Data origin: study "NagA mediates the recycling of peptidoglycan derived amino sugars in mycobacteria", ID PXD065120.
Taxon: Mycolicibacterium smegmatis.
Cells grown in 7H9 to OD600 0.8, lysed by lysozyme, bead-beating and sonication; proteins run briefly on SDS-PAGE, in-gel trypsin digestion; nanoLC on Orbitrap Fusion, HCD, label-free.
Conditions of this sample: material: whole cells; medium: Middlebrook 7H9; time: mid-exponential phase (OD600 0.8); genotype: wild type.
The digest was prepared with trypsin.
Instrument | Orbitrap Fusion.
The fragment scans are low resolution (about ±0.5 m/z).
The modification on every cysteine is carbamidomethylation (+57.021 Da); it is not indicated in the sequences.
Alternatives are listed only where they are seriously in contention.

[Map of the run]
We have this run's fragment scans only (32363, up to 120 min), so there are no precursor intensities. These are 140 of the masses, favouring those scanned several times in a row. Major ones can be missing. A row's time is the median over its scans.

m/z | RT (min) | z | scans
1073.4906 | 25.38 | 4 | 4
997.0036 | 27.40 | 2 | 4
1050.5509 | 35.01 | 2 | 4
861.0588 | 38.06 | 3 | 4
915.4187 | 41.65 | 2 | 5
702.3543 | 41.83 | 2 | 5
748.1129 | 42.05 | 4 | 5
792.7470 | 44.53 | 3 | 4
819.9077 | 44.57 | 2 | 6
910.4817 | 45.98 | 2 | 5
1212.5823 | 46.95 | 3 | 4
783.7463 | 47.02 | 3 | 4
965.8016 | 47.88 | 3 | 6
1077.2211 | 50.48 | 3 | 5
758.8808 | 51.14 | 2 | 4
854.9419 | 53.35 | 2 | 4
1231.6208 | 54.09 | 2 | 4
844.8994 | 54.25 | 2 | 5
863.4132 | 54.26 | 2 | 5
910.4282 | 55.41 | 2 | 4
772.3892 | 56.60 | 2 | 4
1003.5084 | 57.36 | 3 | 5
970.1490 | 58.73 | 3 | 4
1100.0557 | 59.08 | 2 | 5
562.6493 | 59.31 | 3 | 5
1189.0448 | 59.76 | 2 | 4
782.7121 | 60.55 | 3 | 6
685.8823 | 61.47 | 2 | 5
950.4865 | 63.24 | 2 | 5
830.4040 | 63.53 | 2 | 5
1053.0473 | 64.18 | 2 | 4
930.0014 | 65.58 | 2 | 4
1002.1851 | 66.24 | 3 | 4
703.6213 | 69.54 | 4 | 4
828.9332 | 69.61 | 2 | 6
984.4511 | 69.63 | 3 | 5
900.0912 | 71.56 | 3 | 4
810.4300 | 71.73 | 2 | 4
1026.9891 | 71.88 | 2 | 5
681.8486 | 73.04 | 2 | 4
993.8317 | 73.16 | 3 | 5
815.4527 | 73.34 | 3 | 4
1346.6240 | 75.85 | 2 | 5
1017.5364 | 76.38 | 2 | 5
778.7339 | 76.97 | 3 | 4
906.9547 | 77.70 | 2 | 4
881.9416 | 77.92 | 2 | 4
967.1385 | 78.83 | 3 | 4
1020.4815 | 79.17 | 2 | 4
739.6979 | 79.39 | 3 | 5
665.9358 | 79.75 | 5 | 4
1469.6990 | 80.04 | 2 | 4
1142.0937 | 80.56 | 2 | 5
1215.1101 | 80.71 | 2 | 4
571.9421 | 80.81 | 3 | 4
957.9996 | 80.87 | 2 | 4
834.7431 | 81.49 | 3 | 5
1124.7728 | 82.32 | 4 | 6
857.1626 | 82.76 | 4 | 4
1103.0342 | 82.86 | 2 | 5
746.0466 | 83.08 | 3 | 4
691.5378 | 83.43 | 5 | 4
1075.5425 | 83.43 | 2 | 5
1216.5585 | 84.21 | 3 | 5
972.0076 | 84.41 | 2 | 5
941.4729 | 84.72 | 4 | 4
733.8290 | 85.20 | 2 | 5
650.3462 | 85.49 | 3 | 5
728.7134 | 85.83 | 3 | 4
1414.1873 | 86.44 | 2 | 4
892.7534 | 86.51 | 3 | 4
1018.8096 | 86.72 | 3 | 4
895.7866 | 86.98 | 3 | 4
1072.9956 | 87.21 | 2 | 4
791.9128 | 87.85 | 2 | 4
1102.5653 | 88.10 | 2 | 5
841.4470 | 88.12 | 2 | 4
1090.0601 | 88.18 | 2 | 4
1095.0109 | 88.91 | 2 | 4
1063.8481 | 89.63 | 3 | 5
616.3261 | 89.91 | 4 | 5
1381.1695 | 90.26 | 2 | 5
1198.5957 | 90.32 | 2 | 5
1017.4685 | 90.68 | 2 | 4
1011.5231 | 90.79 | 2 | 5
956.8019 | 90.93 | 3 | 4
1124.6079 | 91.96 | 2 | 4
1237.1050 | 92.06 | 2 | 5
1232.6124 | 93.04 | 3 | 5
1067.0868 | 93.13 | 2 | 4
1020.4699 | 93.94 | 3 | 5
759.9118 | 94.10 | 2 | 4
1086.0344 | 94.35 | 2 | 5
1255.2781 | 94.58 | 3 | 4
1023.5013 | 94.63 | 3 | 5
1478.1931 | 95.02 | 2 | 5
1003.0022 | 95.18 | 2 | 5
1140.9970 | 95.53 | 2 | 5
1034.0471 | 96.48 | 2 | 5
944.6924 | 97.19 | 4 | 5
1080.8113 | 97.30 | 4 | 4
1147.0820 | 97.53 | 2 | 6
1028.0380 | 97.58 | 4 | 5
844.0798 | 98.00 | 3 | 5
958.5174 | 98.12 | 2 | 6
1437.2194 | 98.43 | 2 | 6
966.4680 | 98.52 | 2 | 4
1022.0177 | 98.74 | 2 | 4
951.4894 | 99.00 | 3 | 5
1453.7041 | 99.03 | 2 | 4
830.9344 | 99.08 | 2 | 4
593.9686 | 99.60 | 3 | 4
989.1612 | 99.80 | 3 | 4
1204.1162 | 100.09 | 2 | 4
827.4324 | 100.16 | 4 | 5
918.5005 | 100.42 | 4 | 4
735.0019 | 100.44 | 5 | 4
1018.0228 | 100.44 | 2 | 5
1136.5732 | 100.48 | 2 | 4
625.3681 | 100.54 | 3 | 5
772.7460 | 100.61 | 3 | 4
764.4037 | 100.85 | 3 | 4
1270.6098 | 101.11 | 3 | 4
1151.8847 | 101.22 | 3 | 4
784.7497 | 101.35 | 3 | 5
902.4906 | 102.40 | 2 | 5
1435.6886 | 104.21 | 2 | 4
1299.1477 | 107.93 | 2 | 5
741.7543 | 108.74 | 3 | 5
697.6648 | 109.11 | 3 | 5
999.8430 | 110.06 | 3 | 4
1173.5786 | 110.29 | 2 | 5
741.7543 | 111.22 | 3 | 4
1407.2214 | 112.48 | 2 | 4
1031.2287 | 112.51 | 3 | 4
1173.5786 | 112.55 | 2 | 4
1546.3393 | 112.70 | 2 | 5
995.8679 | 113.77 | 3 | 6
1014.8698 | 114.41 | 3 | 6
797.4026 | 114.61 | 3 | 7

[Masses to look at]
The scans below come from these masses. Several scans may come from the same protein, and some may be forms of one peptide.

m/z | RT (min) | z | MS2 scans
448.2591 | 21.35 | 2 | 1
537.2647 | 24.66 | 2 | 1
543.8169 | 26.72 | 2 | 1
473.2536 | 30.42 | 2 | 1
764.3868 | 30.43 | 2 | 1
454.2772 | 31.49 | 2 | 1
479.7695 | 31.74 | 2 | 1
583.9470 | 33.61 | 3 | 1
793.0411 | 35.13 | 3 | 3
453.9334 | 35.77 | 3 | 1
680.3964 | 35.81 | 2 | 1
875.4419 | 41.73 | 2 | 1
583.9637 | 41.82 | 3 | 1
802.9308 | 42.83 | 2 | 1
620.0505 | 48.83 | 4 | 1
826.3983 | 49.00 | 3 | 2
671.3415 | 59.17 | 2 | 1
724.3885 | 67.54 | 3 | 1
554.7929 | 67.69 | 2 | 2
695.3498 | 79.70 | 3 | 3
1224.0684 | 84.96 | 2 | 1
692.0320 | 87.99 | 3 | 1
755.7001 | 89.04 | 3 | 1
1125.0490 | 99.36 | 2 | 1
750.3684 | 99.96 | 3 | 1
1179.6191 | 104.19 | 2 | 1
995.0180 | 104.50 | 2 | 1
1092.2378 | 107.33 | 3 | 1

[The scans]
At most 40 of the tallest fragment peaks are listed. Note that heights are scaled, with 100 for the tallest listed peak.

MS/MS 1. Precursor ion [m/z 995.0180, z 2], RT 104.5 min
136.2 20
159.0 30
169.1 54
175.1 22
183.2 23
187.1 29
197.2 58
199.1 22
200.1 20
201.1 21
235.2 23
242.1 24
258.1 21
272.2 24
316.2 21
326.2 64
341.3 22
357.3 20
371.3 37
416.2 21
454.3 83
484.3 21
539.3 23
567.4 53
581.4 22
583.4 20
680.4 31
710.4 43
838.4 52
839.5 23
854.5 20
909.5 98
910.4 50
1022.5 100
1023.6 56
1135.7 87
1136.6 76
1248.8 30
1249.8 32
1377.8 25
Possible peptides: {"DATPVEQIIIAQEFTTGR": "very strong"}
Interpreted peaks: 159.0 -> a2, 169.1 -> b2-H2O, 175.1 -> y1, 187.1 -> b2, 316.2 -> y3-NH3, 357.3 -> a4, 416.2 -> y4-H2O, 484.3 -> b5, 581.4 -> y5, 710.4 -> y6, 838.4 -> y7, 839.5 -> y7 iso1, 854.5 -> b8, 909.5 -> y8, 910.4 -> y8 iso1, 1022.5 -> y9, 1023.6 -> y9 iso1, 1135.7 -> y10, 1136.6 -> y10 iso1, 1248.8 -> y11

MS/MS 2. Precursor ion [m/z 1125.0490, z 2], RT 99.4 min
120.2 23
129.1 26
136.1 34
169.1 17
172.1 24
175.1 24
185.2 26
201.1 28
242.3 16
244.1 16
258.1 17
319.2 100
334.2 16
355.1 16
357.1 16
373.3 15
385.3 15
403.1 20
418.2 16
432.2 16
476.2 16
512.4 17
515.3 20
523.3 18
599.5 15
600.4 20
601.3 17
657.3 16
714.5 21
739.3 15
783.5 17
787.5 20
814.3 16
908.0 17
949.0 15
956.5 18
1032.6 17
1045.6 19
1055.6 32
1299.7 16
Possible peptides: {"NGFVFGEAGALMVIETEEHAK": "strong"}
Interpreted peaks: 120.2 -> immonium F, 129.1 -> y1-H2O, 172.1 -> b2, 319.2 -> b3, 355.1 -> y3, 418.2 -> b4, 714.5 -> y6 or y13++, 956.5 -> y8, 1045.6 -> b11-H2O, 1055.6 -> y9, 1299.7 -> y11

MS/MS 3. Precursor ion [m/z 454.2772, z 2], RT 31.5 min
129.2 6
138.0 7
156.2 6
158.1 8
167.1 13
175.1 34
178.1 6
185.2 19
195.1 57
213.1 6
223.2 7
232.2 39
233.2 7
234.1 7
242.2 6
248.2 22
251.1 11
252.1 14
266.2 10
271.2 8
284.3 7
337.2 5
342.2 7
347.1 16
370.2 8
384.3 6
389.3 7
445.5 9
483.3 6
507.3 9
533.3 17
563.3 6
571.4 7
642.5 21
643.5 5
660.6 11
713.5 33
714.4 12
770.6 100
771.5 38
Possible peptides: {"HGAAGLLLR": "very strong"}
Interpreted peaks: 158.1 -> y1-NH3, 167.1 -> a2, 175.1 -> y1, 178.1 -> b2-NH3, 195.1 -> b2, 248.2 -> b3-H2O, 266.2 -> b3, 271.2 -> y2-NH3, 337.2 -> b4, 384.3 -> y3-NH3, 445.5 -> prec-H2O++, 507.3 -> b6, 571.4 -> y5, 642.5 -> y6, 643.5 -> y6 iso1, 713.5 -> y7, 714.4 -> y7 iso1, 770.6 -> y8, 771.5 -> y8 iso1

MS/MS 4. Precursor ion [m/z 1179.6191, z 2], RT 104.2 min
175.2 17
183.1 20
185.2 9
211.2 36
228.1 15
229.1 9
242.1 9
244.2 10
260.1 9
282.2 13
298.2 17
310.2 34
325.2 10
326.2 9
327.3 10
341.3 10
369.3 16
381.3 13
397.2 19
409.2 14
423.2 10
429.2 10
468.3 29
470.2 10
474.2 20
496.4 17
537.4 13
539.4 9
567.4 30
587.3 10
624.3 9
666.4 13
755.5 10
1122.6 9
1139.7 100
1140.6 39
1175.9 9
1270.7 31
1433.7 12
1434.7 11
Possible peptides: {"AVSPLVVQMYMPNGAAAAIGLER": "strong"}
Interpreted peaks: 175.2 -> y1, 327.3 -> a4, 468.3 -> b5, 474.2 -> y4, 539.4 -> a6, 567.4 -> b6, 587.3 -> y5, 666.4 -> b7, 1122.6 -> y12-NH3, 1139.7 -> y12, 1140.6 -> y12 iso1, 1270.7 -> y13, 1433.7 -> y14, 1434.7 -> y14 iso1

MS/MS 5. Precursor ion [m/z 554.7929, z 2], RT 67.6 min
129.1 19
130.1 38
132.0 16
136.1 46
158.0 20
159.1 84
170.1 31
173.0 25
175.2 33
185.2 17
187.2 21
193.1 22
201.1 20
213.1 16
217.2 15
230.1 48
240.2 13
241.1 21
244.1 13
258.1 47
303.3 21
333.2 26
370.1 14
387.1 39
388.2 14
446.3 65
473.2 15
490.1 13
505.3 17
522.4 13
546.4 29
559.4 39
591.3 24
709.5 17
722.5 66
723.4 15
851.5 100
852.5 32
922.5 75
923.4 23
Possible peptides: {"WAEYLLASR": "very strong"}
Interpreted peaks: 136.1 -> immonium Y, 158.0 -> y1-NH3, 175.2 -> y1, 230.1 -> a2, 240.2 -> b2-H2O, 241.1 -> b2-NH3, 244.1 -> y2-H2O, 258.1 -> b2, 333.2 -> y3, 370.1 -> b3-NH3, 387.1 -> b3, 388.2 -> b3 iso1, 446.3 -> y4, 559.4 -> y5, 722.5 -> y6, 723.4 -> y6 iso1, 851.5 -> y7, 852.5 -> y7 iso1, 922.5 -> y8, 923.4 -> y8 iso1

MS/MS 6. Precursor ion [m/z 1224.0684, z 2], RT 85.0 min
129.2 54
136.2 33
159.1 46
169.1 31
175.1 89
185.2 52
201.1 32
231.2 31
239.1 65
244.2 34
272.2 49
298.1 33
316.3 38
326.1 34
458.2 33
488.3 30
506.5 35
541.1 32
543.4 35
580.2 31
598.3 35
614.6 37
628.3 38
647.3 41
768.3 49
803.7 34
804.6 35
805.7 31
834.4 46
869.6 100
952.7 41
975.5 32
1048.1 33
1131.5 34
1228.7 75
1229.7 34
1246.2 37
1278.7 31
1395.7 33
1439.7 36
Possible peptides: {"GFCSGLDLSAPNPPEAAGGTEFPR": "strong"}
Interpreted peaks: 175.1 -> y1, 272.2 -> y2, 834.4 -> y8, 1131.5 -> y11, 1228.7 -> y12, 1229.7 -> y12 iso1, 1439.7 -> y14

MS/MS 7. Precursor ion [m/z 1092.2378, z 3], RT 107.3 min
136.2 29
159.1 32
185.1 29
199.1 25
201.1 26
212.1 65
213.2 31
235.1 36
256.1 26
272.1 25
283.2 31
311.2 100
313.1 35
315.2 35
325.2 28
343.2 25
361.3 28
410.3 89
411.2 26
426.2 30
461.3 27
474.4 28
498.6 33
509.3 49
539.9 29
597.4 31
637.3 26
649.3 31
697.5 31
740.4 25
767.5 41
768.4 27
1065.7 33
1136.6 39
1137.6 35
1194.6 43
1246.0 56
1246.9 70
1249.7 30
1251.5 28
Possible peptides: {"AALSTGNGLPNVVVTGVAMTTALATDAESTWKK": "strong"}
Interpreted peaks: 159.1 -> immonium W, 256.1 -> b3, 325.2 -> b4-H2O or y5++, 343.2 -> b4, 426.2 -> b5-H2O, 461.3 -> y3, 649.3 -> y5, 1065.7 -> y9, 1136.6 -> y10, 1137.6 -> y10 iso1, 1194.6 -> b13, 1246.0 -> y24++, 1249.7 -> y11

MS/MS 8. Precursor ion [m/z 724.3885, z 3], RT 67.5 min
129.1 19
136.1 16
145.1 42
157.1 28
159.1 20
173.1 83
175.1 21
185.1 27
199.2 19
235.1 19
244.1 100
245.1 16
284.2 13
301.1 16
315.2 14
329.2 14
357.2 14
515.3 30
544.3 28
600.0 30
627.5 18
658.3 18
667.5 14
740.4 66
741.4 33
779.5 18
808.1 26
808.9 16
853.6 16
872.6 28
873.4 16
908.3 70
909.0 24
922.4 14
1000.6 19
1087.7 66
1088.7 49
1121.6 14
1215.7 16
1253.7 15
Possible peptides: {"TAAIAEGGWVQPHLPKPWGR": "very strong"}
Interpreted peaks: 145.1 -> a2, 157.1 -> y1-H2O, 159.1 -> immonium W, 173.1 -> b2, 175.1 -> y1, 244.1 -> b3, 329.2 -> a4, 357.2 -> b4, 515.3 -> y4, 544.3 -> y9++, 658.3 -> y11++, 740.4 -> y6, 741.4 -> y6 iso1, 779.5 -> y13++, 808.1 -> y14++, 853.6 -> y7, 872.6 -> y15++, 908.3 -> y16++, 1087.7 -> y9, 1088.7 -> y9 iso1, 1215.7 -> y10

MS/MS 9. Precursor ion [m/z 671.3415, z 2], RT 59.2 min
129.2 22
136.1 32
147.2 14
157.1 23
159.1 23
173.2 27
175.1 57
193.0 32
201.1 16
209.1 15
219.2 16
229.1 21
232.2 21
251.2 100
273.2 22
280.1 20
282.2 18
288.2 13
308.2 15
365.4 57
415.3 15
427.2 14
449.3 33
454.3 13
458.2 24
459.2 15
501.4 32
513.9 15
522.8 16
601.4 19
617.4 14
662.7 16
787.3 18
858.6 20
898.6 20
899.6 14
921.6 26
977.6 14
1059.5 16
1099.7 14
Possible peptides: {"ASSAEAIVTHAER": "weak"}
Interpreted peaks: 157.1 -> y1-H2O, 159.1 -> b2, 175.1 -> y1, 662.7 -> prec-H2O++

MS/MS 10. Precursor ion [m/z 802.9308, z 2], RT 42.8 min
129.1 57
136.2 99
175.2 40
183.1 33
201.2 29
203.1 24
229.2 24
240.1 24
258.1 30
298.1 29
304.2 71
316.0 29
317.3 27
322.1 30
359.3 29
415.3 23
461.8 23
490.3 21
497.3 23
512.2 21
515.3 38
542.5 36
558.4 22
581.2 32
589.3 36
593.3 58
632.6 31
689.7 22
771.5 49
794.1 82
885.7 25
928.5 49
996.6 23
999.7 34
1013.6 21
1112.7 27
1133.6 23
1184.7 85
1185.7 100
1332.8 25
Possible peptides: {"EQFGRPIGQFQAVK": "strong"}
Interpreted peaks: 129.1 -> y1-H2O, 229.2 -> y2-NH3, 240.1 -> b2-H2O, 258.1 -> b2, 317.3 -> y3, 794.1 -> prec-H2O++, 885.7 -> b8, 996.6 -> b9-NH3, 1013.6 -> b9

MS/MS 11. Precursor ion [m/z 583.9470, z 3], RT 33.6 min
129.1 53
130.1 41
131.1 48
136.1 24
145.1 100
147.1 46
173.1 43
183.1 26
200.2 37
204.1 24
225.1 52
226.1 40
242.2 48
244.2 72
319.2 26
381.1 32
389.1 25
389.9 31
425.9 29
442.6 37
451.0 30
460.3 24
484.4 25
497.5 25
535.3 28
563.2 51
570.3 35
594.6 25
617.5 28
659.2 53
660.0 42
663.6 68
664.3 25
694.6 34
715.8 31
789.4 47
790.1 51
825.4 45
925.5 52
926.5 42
Possible peptides: no peptide assigned

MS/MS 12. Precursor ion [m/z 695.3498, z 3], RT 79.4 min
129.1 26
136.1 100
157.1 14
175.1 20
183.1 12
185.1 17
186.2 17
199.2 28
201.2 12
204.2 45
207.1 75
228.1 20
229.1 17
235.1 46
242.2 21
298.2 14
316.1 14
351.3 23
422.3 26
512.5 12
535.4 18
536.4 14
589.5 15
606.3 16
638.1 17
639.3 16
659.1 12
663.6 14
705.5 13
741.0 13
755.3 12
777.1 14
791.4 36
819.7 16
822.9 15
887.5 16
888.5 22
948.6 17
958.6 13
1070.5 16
Possible peptides: {"YAINNSFGFGGHNVALAFGK": "very strong"}
Interpreted peaks: 129.1 -> y1-H2O, 136.1 -> immonium Y, 186.2 -> y2-H2O, 204.2 -> y2, 207.1 -> a2, 235.1 -> b2, 351.3 -> y3, 422.3 -> y4, 535.4 -> y5, 606.3 -> y6, 638.1 -> y13++, 705.5 -> y7, 755.3 -> y15++, 822.9 -> b16-H2O++, 1070.5 -> y11

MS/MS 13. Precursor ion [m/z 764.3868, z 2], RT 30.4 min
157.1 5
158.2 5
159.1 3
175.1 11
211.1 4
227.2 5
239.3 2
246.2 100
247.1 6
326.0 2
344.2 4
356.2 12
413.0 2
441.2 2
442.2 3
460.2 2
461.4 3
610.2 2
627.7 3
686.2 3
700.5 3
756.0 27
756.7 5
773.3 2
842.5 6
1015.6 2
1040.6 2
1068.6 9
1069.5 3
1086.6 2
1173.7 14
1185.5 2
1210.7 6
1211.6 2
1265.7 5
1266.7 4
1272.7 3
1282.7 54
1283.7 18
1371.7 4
Possible peptides: {"RVWANAGSPEVDAR": "very strong"}
Interpreted peaks: 157.1 -> y1-H2O, 158.2 -> y1-NH3, 159.1 -> immonium W, 175.1 -> y1, 239.3 -> b2-NH3, 246.2 -> y2, 344.2 -> y3-NH3, 460.2 -> y4, 610.2 -> b5-NH3, 773.3 -> y7, 842.5 -> b8, 1015.6 -> y10, 1040.6 -> a10, 1068.6 -> b10, 1086.6 -> y11, 1265.7 -> b12-NH3, 1266.7 -> b12-NH3 iso1, 1272.7 -> y12, 1282.7 -> b12, 1283.7 -> b12 iso1, 1371.7 -> y13

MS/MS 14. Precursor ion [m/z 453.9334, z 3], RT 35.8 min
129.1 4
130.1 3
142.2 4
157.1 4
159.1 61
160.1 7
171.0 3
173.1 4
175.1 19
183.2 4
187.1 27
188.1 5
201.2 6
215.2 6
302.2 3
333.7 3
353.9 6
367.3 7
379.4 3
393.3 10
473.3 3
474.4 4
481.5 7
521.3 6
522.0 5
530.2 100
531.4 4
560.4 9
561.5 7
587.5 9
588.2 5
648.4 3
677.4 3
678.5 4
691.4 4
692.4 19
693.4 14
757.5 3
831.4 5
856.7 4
Possible peptides: {"SVDPLRPLAHVR": "strong"}
Interpreted peaks: 157.1 -> y1-H2O, 159.1 -> a2, 175.1 -> y1, 187.1 -> b2, 302.2 -> b3, 393.3 -> y3-H2O, 481.5 -> y8++, 530.2 -> y9++, 587.5 -> y10++, 692.4 -> y6

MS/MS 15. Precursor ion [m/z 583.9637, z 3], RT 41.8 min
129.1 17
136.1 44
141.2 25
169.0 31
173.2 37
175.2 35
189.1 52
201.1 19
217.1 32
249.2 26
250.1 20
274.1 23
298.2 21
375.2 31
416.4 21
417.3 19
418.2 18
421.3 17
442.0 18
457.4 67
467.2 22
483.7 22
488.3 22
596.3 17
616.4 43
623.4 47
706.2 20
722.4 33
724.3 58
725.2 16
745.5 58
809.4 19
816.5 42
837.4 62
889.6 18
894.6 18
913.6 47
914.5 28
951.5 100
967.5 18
Possible peptides: {"EAHEEAGLPAEQLTVR": "very strong"}
Interpreted peaks: 173.2 -> a2, 175.2 -> y1, 201.1 -> b2, 274.1 -> y2, 375.2 -> y3, 457.4 -> y8++, 467.2 -> b4, 488.3 -> y4, 596.3 -> b5, 616.4 -> y5, 724.3 -> b7, 725.2 -> b7 iso1, 745.5 -> y6, 816.5 -> y7, 837.4 -> b8, 913.6 -> y8, 914.5 -> y8 iso1

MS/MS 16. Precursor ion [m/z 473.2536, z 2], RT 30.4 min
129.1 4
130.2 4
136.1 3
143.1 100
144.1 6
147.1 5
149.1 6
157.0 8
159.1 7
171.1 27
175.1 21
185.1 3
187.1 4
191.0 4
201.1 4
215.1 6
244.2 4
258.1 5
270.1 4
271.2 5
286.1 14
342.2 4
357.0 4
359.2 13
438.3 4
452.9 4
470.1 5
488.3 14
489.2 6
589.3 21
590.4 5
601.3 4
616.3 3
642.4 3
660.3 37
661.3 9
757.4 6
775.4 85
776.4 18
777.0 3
Possible peptides: {"AVDATEALR": "very strong"}
Interpreted peaks: 143.1 -> a2, 157.0 -> y1-H2O, 171.1 -> b2, 175.1 -> y1, 258.1 -> a3, 270.1 -> y2-H2O, 271.2 -> y2-NH3, 286.1 -> b3, 342.2 -> y3-NH3, 359.2 -> y3, 488.3 -> y4, 489.2 -> y4 iso1, 589.3 -> y5, 590.4 -> y5 iso1, 642.4 -> y6-H2O, 660.3 -> y6, 661.3 -> y6 iso1, 757.4 -> y7-H2O, 775.4 -> y7, 776.4 -> y7 iso1

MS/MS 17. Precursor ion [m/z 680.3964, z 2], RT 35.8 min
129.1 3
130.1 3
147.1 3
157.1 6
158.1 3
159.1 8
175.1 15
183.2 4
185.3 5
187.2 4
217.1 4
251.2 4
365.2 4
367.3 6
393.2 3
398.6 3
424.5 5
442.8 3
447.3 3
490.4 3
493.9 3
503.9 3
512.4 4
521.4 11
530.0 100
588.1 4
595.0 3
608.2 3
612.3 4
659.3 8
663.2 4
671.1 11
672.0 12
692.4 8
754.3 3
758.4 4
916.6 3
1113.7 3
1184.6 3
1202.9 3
The same neutral mass as scan 14, in a different charge state and at about the same time. The peaks in common include scan 14's b2, y1, y6 and y9++.
Possible peptides: {"SVDPLRPLAHVR": "very strong"}
Interpreted peaks: 157.1 -> y1-H2O, 159.1 -> a2, 175.1 -> y1, 187.2 -> b2, 393.2 -> y3-H2O, 512.4 -> b5, 530.0 -> y9++, 671.1 -> prec-H2O++, 692.4 -> y6

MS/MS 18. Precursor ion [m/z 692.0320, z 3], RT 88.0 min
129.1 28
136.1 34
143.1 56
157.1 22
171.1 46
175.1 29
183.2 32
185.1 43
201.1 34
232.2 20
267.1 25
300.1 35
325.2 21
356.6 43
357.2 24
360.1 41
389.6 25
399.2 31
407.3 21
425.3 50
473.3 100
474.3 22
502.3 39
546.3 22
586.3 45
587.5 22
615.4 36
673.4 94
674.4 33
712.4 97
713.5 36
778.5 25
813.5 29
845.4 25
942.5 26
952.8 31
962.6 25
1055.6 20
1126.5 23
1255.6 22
Possible peptides: {"VAPSDVLHEALETPLETPR": "very strong"}
Interpreted peaks: 143.1 -> a2, 157.1 -> y1-H2O, 171.1 -> b2, 175.1 -> y1, 407.3 -> y7++, 502.3 -> y4, 615.4 -> y5, 712.4 -> y6, 713.5 -> y6 iso1, 813.5 -> y7, 942.5 -> y8, 952.8 -> y17++, 1055.6 -> y9, 1126.5 -> y10, 1255.6 -> y11

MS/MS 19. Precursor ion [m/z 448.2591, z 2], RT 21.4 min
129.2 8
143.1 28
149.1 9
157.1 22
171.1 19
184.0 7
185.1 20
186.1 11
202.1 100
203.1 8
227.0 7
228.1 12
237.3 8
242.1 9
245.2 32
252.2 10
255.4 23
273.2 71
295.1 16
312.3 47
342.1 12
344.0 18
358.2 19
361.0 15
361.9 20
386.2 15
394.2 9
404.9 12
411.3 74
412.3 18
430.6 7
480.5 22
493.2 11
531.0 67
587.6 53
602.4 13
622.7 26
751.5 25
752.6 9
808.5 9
Possible peptides: {"SGGAIVVHR": "very strong"}
Interpreted peaks: 157.1 -> y1-H2O, 184.0 -> b3-H2O, 202.1 -> b3, 273.2 -> b4, 295.1 -> y2-NH3, 312.3 -> y2, 358.2 -> a5, 386.2 -> b5, 394.2 -> y3-NH3, 404.9 -> y8++, 411.3 -> y3, 412.3 -> y3 iso1, 751.5 -> y7, 752.6 -> y7 iso1, 808.5 -> y8

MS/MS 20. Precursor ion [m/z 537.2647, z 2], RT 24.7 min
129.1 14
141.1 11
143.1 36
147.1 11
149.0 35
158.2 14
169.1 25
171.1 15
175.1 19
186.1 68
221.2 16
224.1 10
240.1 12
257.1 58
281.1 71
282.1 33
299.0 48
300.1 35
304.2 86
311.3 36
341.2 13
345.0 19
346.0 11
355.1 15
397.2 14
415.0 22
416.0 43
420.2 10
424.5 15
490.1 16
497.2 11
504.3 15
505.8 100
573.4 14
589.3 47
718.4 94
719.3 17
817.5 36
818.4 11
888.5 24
Possible peptides: {"ANAVEVADER": "very strong"}
Interpreted peaks: 158.2 -> a2 or y1-NH3, 169.1 -> b2-NH3, 175.1 -> y1, 186.1 -> b2, 240.1 -> b3-NH3, 257.1 -> b3, 304.2 -> y2, 490.1 -> y4, 589.3 -> y5, 718.4 -> y6, 719.3 -> y6 iso1, 817.5 -> y7, 818.4 -> y7 iso1, 888.5 -> y8

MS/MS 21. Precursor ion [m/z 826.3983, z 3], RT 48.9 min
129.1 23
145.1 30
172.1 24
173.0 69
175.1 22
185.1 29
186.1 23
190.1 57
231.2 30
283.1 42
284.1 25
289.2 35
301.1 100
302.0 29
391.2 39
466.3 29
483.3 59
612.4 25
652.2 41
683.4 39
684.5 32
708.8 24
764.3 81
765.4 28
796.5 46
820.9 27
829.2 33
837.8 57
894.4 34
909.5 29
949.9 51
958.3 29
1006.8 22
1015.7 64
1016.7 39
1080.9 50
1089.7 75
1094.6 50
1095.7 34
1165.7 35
Possible peptides: {"DGQFDQIEQNHAGQLIAEGHAAK": "very strong"}
Interpreted peaks: 129.1 -> y1-H2O, 145.1 -> a2, 173.0 -> b2, 283.1 -> b3-H2O, 289.2 -> y3, 301.1 -> b3, 466.3 -> y5-NH3, 483.3 -> y5, 612.4 -> y6, 652.2 -> y13++, 683.4 -> y7, 708.8 -> y14++, 796.5 -> y8, 837.8 -> y16++, 894.4 -> y17++, 909.5 -> y9, 958.3 -> y18++, 1006.8 -> y19-H2O++, 1015.7 -> y19++, 1094.6 -> y11, 1095.7 -> y11 iso1, 1165.7 -> y12

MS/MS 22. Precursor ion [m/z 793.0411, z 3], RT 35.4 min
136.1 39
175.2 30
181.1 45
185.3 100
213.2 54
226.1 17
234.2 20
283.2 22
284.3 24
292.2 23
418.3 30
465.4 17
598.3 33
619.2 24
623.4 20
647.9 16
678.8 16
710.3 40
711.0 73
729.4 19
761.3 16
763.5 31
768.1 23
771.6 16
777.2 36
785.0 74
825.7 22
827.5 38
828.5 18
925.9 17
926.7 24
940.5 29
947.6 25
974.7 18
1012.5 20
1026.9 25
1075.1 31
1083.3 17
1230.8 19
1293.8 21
Possible peptides: {"IVLSNSNDDPEGACKPFDKDR": "strong"}
Interpreted peaks: 175.2 -> y1, 185.3 -> a2, 213.2 -> b2, 418.3 -> y3, 647.9 -> b13-H2O++, 710.3 -> y12++, 768.1 -> y13++, 777.2 -> y6, 825.7 -> y14++, 925.9 -> y16++, 940.5 -> b9-H2O, 1026.9 -> y18++, 1083.3 -> y19++

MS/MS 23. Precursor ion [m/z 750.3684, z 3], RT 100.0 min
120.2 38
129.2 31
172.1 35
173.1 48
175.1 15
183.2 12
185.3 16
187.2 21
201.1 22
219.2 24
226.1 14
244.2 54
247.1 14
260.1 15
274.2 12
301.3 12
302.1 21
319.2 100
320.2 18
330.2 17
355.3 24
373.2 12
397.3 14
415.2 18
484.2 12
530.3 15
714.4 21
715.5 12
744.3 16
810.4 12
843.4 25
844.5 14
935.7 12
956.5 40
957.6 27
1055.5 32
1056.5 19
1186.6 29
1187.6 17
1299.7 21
The same neutral mass as scan 2, at another charge. Recurring here: scan 2's b2, b3, y3, y8, y9 and y11.
Possible peptides: {"NGFVFGEAGALMVIETEEHAK": "very strong"}
Interpreted peaks: 120.2 -> immonium F, 129.2 -> y1-H2O, 172.1 -> b2, 201.1 -> y2-NH3, 301.3 -> b3-H2O, 302.1 -> b3-NH3, 319.2 -> b3, 355.3 -> y3, 484.2 -> y4, 714.4 -> y6, 715.5 -> y6 iso1, 843.4 -> y7, 844.5 -> y7 iso1, 956.5 -> y8, 957.6 -> y8 iso1, 1055.5 -> y9, 1056.5 -> y9 iso1, 1186.6 -> y10, 1187.6 -> y10 iso1, 1299.7 -> y11

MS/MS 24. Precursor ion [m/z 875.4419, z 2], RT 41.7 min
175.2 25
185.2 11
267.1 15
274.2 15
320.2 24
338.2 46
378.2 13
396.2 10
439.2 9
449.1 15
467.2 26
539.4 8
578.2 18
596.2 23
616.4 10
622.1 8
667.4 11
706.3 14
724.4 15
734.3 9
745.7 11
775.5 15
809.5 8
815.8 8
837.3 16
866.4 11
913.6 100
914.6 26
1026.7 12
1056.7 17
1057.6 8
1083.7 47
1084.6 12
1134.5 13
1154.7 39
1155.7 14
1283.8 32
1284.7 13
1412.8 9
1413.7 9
Same neutral mass as scan 15, in a different charge state and at about the same time. Recurring here: scan 15's b5, b7, b8, y1, y2, y5, y6 and y8.
Possible peptides: {"EAHEEAGLPAEQLTVR": "very strong"}
Interpreted peaks: 175.2 -> y1, 274.2 -> y2, 320.2 -> b3-H2O, 338.2 -> b3, 439.2 -> a4, 449.1 -> b4-H2O, 467.2 -> b4, 578.2 -> b5-H2O, 596.2 -> b5, 616.4 -> y5, 667.4 -> b6, 706.3 -> b7-H2O, 724.4 -> b7, 745.7 -> y6, 775.5 -> y14++, 809.5 -> a8, 837.3 -> b8, 866.4 -> prec-H2O++, 913.6 -> y8, 914.6 -> y8 iso1, 1026.7 -> y9, 1083.7 -> y10, 1084.6 -> y10 iso1, 1134.5 -> b11, 1154.7 -> y11, 1155.7 -> y11 iso1, 1283.8 -> y12, 1284.7 -> y12 iso1, 1412.8 -> y13, 1413.7 -> y13 iso1

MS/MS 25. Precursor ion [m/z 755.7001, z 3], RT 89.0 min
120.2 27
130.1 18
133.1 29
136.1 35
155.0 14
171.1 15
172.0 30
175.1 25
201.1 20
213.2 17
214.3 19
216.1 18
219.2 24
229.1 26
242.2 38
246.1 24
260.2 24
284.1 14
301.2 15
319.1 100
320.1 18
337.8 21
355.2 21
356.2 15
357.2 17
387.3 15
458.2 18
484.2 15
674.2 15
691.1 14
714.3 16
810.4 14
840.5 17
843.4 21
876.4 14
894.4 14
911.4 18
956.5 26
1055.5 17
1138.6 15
Compared with scan 2, the neutral mass is about 16.00 Da heavier. The peaks in common include that scan's b2, b3, y3, y8 and y9.
Possible peptides: {"NGFVFGEAGALM[Oxidation]VIETEEHAK": "strong"}
Interpreted peaks: 120.2 -> immonium F, 130.1 -> y1-NH3, 155.0 -> b2-NH3, 172.0 -> b2, 201.1 -> y2-NH3, 301.2 -> b3-H2O, 319.1 -> b3, 355.2 -> y3, 484.2 -> y4, 714.3 -> y6, 843.4 -> y7, 956.5 -> y8, 1055.5 -> y9

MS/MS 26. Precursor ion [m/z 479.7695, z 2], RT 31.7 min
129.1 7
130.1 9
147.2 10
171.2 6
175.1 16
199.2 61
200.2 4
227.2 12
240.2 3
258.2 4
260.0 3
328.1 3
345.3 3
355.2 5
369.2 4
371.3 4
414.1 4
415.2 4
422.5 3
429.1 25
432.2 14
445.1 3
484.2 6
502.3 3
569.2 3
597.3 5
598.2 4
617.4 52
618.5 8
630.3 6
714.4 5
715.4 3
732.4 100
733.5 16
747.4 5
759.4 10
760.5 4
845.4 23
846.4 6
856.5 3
Possible peptides: {"LLDGQSGIR": "very strong"}
Interpreted peaks: 175.1 -> y1, 199.2 -> a2, 227.2 -> b2, 328.1 -> y3-NH3, 345.3 -> y3, 371.3 -> a4, 415.2 -> y4-NH3, 432.2 -> y4, 597.3 -> b6-NH3, 617.4 -> y6, 618.5 -> y6 iso1, 714.4 -> y7-H2O, 732.4 -> y7, 733.5 -> y7 iso1, 845.4 -> y8, 846.4 -> y8 iso1

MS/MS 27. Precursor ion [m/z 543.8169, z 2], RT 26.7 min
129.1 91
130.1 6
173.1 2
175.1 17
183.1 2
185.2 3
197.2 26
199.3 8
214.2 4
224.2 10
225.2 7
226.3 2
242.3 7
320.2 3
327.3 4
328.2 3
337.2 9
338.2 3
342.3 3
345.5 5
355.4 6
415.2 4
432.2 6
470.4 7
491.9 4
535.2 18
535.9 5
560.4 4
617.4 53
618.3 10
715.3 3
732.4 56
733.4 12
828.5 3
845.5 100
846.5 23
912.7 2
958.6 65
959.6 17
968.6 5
Compared with scan 26, the neutral mass is about 128.09 Da heavier. Shared peaks include that scan's y1, y3, y4, y6, y7 and y8. Shifted by that mass: scan 26's b2 to 355.4 (b3 here).
Possible peptides: {"KLLDGQSGIR": "very strong"}
Interpreted peaks: 175.1 -> y1, 214.2 -> a2, 224.2 -> b2-H2O, 242.3 -> b2, 337.2 -> b3-H2O, 345.5 -> y3, 355.4 -> b3, 432.2 -> y4, 470.4 -> b4, 560.4 -> y5, 617.4 -> y6, 618.3 -> y6 iso1, 715.3 -> y7-NH3, 732.4 -> y7, 733.4 -> y7 iso1, 828.5 -> y8-NH3, 845.5 -> y8, 846.5 -> y8 iso1, 912.7 -> b9, 958.6 -> y9, 959.6 -> y9 iso1

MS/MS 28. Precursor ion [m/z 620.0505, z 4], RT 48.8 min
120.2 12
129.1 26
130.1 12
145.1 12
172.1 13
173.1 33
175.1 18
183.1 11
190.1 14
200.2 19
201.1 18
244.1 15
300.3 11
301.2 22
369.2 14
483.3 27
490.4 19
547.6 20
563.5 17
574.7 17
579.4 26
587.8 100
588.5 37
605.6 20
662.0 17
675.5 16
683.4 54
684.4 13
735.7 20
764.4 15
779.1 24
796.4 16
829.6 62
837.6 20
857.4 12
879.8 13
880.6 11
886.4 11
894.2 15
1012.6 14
The same neutral mass as scan 21, at another charge and at about the same time. The peaks in common include that scan's b2, b3, y5, y7, y8, y16++ and y17++.
Possible peptides: {"DGQFDQIEQNHAGQLIAEGHAAK": "strong"}
Interpreted peaks: 120.2 -> immonium F, 129.1 -> y1-H2O, 145.1 -> a2 or y3++, 173.1 -> b2, 200.2 -> y2-H2O, 301.2 -> b3, 483.3 -> y5, 588.5 -> b10++, 683.4 -> y7, 684.4 -> y7 iso1, 796.4 -> y8, 837.6 -> y16++, 894.2 -> y17++

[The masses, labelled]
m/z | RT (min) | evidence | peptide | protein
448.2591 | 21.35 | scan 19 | SGGAIVVHR | MSMEG_5073
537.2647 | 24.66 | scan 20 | ANAVEVADER | fadE6
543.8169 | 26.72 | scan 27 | KLLDGQSGIR | 3-oxoacyl-[acyl-carrier-protein] synthase 2 (A0R0B5)
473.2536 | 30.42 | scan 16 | AVDATEALR | Enoyl-CoA hydratase/isomerase (I7FYQ5)
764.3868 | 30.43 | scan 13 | RVWANAGSPEVDAR | 3-oxoacyl-[acyl-carrier-protein] synthase 2 (A0R0B5)
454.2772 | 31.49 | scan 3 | HGAAGLLLR | mutT3
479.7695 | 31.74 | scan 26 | LLDGQSGIR | 3-oxoacyl-[acyl-carrier-protein] synthase 2 (A0R0B5)
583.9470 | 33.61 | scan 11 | no label | -
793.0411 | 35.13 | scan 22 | IVLSNSNDDPEGACKPFDKDR | 3-oxoacyl-[acyl-carrier-protein] synthase 2 (A0R0B5)
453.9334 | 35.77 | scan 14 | SVDPLRPLAHVR | fadE6
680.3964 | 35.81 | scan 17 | SVDPLRPLAHVR | fadE6
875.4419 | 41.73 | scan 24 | EAHEEAGLPAEQLTVR | mutT3
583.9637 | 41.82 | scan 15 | EAHEEAGLPAEQLTVR | mutT3
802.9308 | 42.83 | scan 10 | EQFGRPIGQFQAVK | fadE6
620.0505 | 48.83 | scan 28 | DGQFDQIEQNHAGQLIAEGHAAK | fadE6
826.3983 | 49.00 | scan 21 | DGQFDQIEQNHAGQLIAEGHAAK | fadE6
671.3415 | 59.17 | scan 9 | ASSAEAIVTHAER (uncertain) | MSMEG_5073, if the peptide is right
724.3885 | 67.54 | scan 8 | TAAIAEGGWVQPHLPKPWGR | fadE6
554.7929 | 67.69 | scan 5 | WAEYLLASR | fadE6
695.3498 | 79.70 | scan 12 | YAINNSFGFGGHNVALAFGK | 3-oxoacyl-[acyl-carrier-protein] synthase 2 (A0R0B5)
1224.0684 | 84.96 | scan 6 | GFCSGLDLSAPNPPEAAGGTEFPR | Enoyl-CoA hydratase/isomerase (I7FYQ5)
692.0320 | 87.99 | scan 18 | VAPSDVLHEALETPLETPR | fadE6
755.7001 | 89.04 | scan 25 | NGFVFGEAGALM[Oxidation]VIETEEHAK | 3-oxoacyl-[acyl-carrier-protein] synthase 2 (A0R0B5)
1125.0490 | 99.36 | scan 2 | NGFVFGEAGALMVIETEEHAK | 3-oxoacyl-[acyl-carrier-protein] synthase 2 (A0R0B5)
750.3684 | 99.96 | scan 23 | NGFVFGEAGALMVIETEEHAK | 3-oxoacyl-[acyl-carrier-protein] synthase 2 (A0R0B5)
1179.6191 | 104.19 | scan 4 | AVSPLVVQMYMPNGAAAAIGLER | 3-oxoacyl-[acyl-carrier-protein] synthase 2 (A0R0B5)
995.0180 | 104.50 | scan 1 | DATPVEQIIIAQEFTTGR | fadE6
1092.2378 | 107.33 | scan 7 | AALSTGNGLPNVVVTGVAMTTALATDAESTWKK | 3-oxoacyl-[acyl-carrier-protein] synthase 2 (A0R0B5)

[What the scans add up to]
- Scans 1, 5, 8, 10, 14, 17, 18, 20, 21 and 28: 8 peptides of Acyl-CoA dehydrogenase FadE6 (fadE6, I7FDS5). These scans cover residues 23-41, 183-204, 245-258, 399-436, 619-641 and 699-707 of its 734 residues.
- Scans 2, 4, 7, 12, 13, 22, 23, 25, 26 and 27: 8 peptides of 3-oxoacyl-[acyl-carrier-protein] synthase 2 (MSMEG_4328, A0R0B5). These scans cover residues 2-43, 92-105, 135-157, 214-255 and 397-416 of its 417 residues.
- Scans 3, 15 and 24: 2 peptides of Mutator protein MutT3 (MutT/nudix family) (mutT3, I7FED3). These scans cover residues 21-29 and 74-89 of its 167 residues.
- Scans 6 and 16: 2 peptides of Enoyl-CoA hydratase/isomerase (MSMEI_1700, I7FYQ5). These scans cover residues 76-99 and 190-198 of its 276 residues.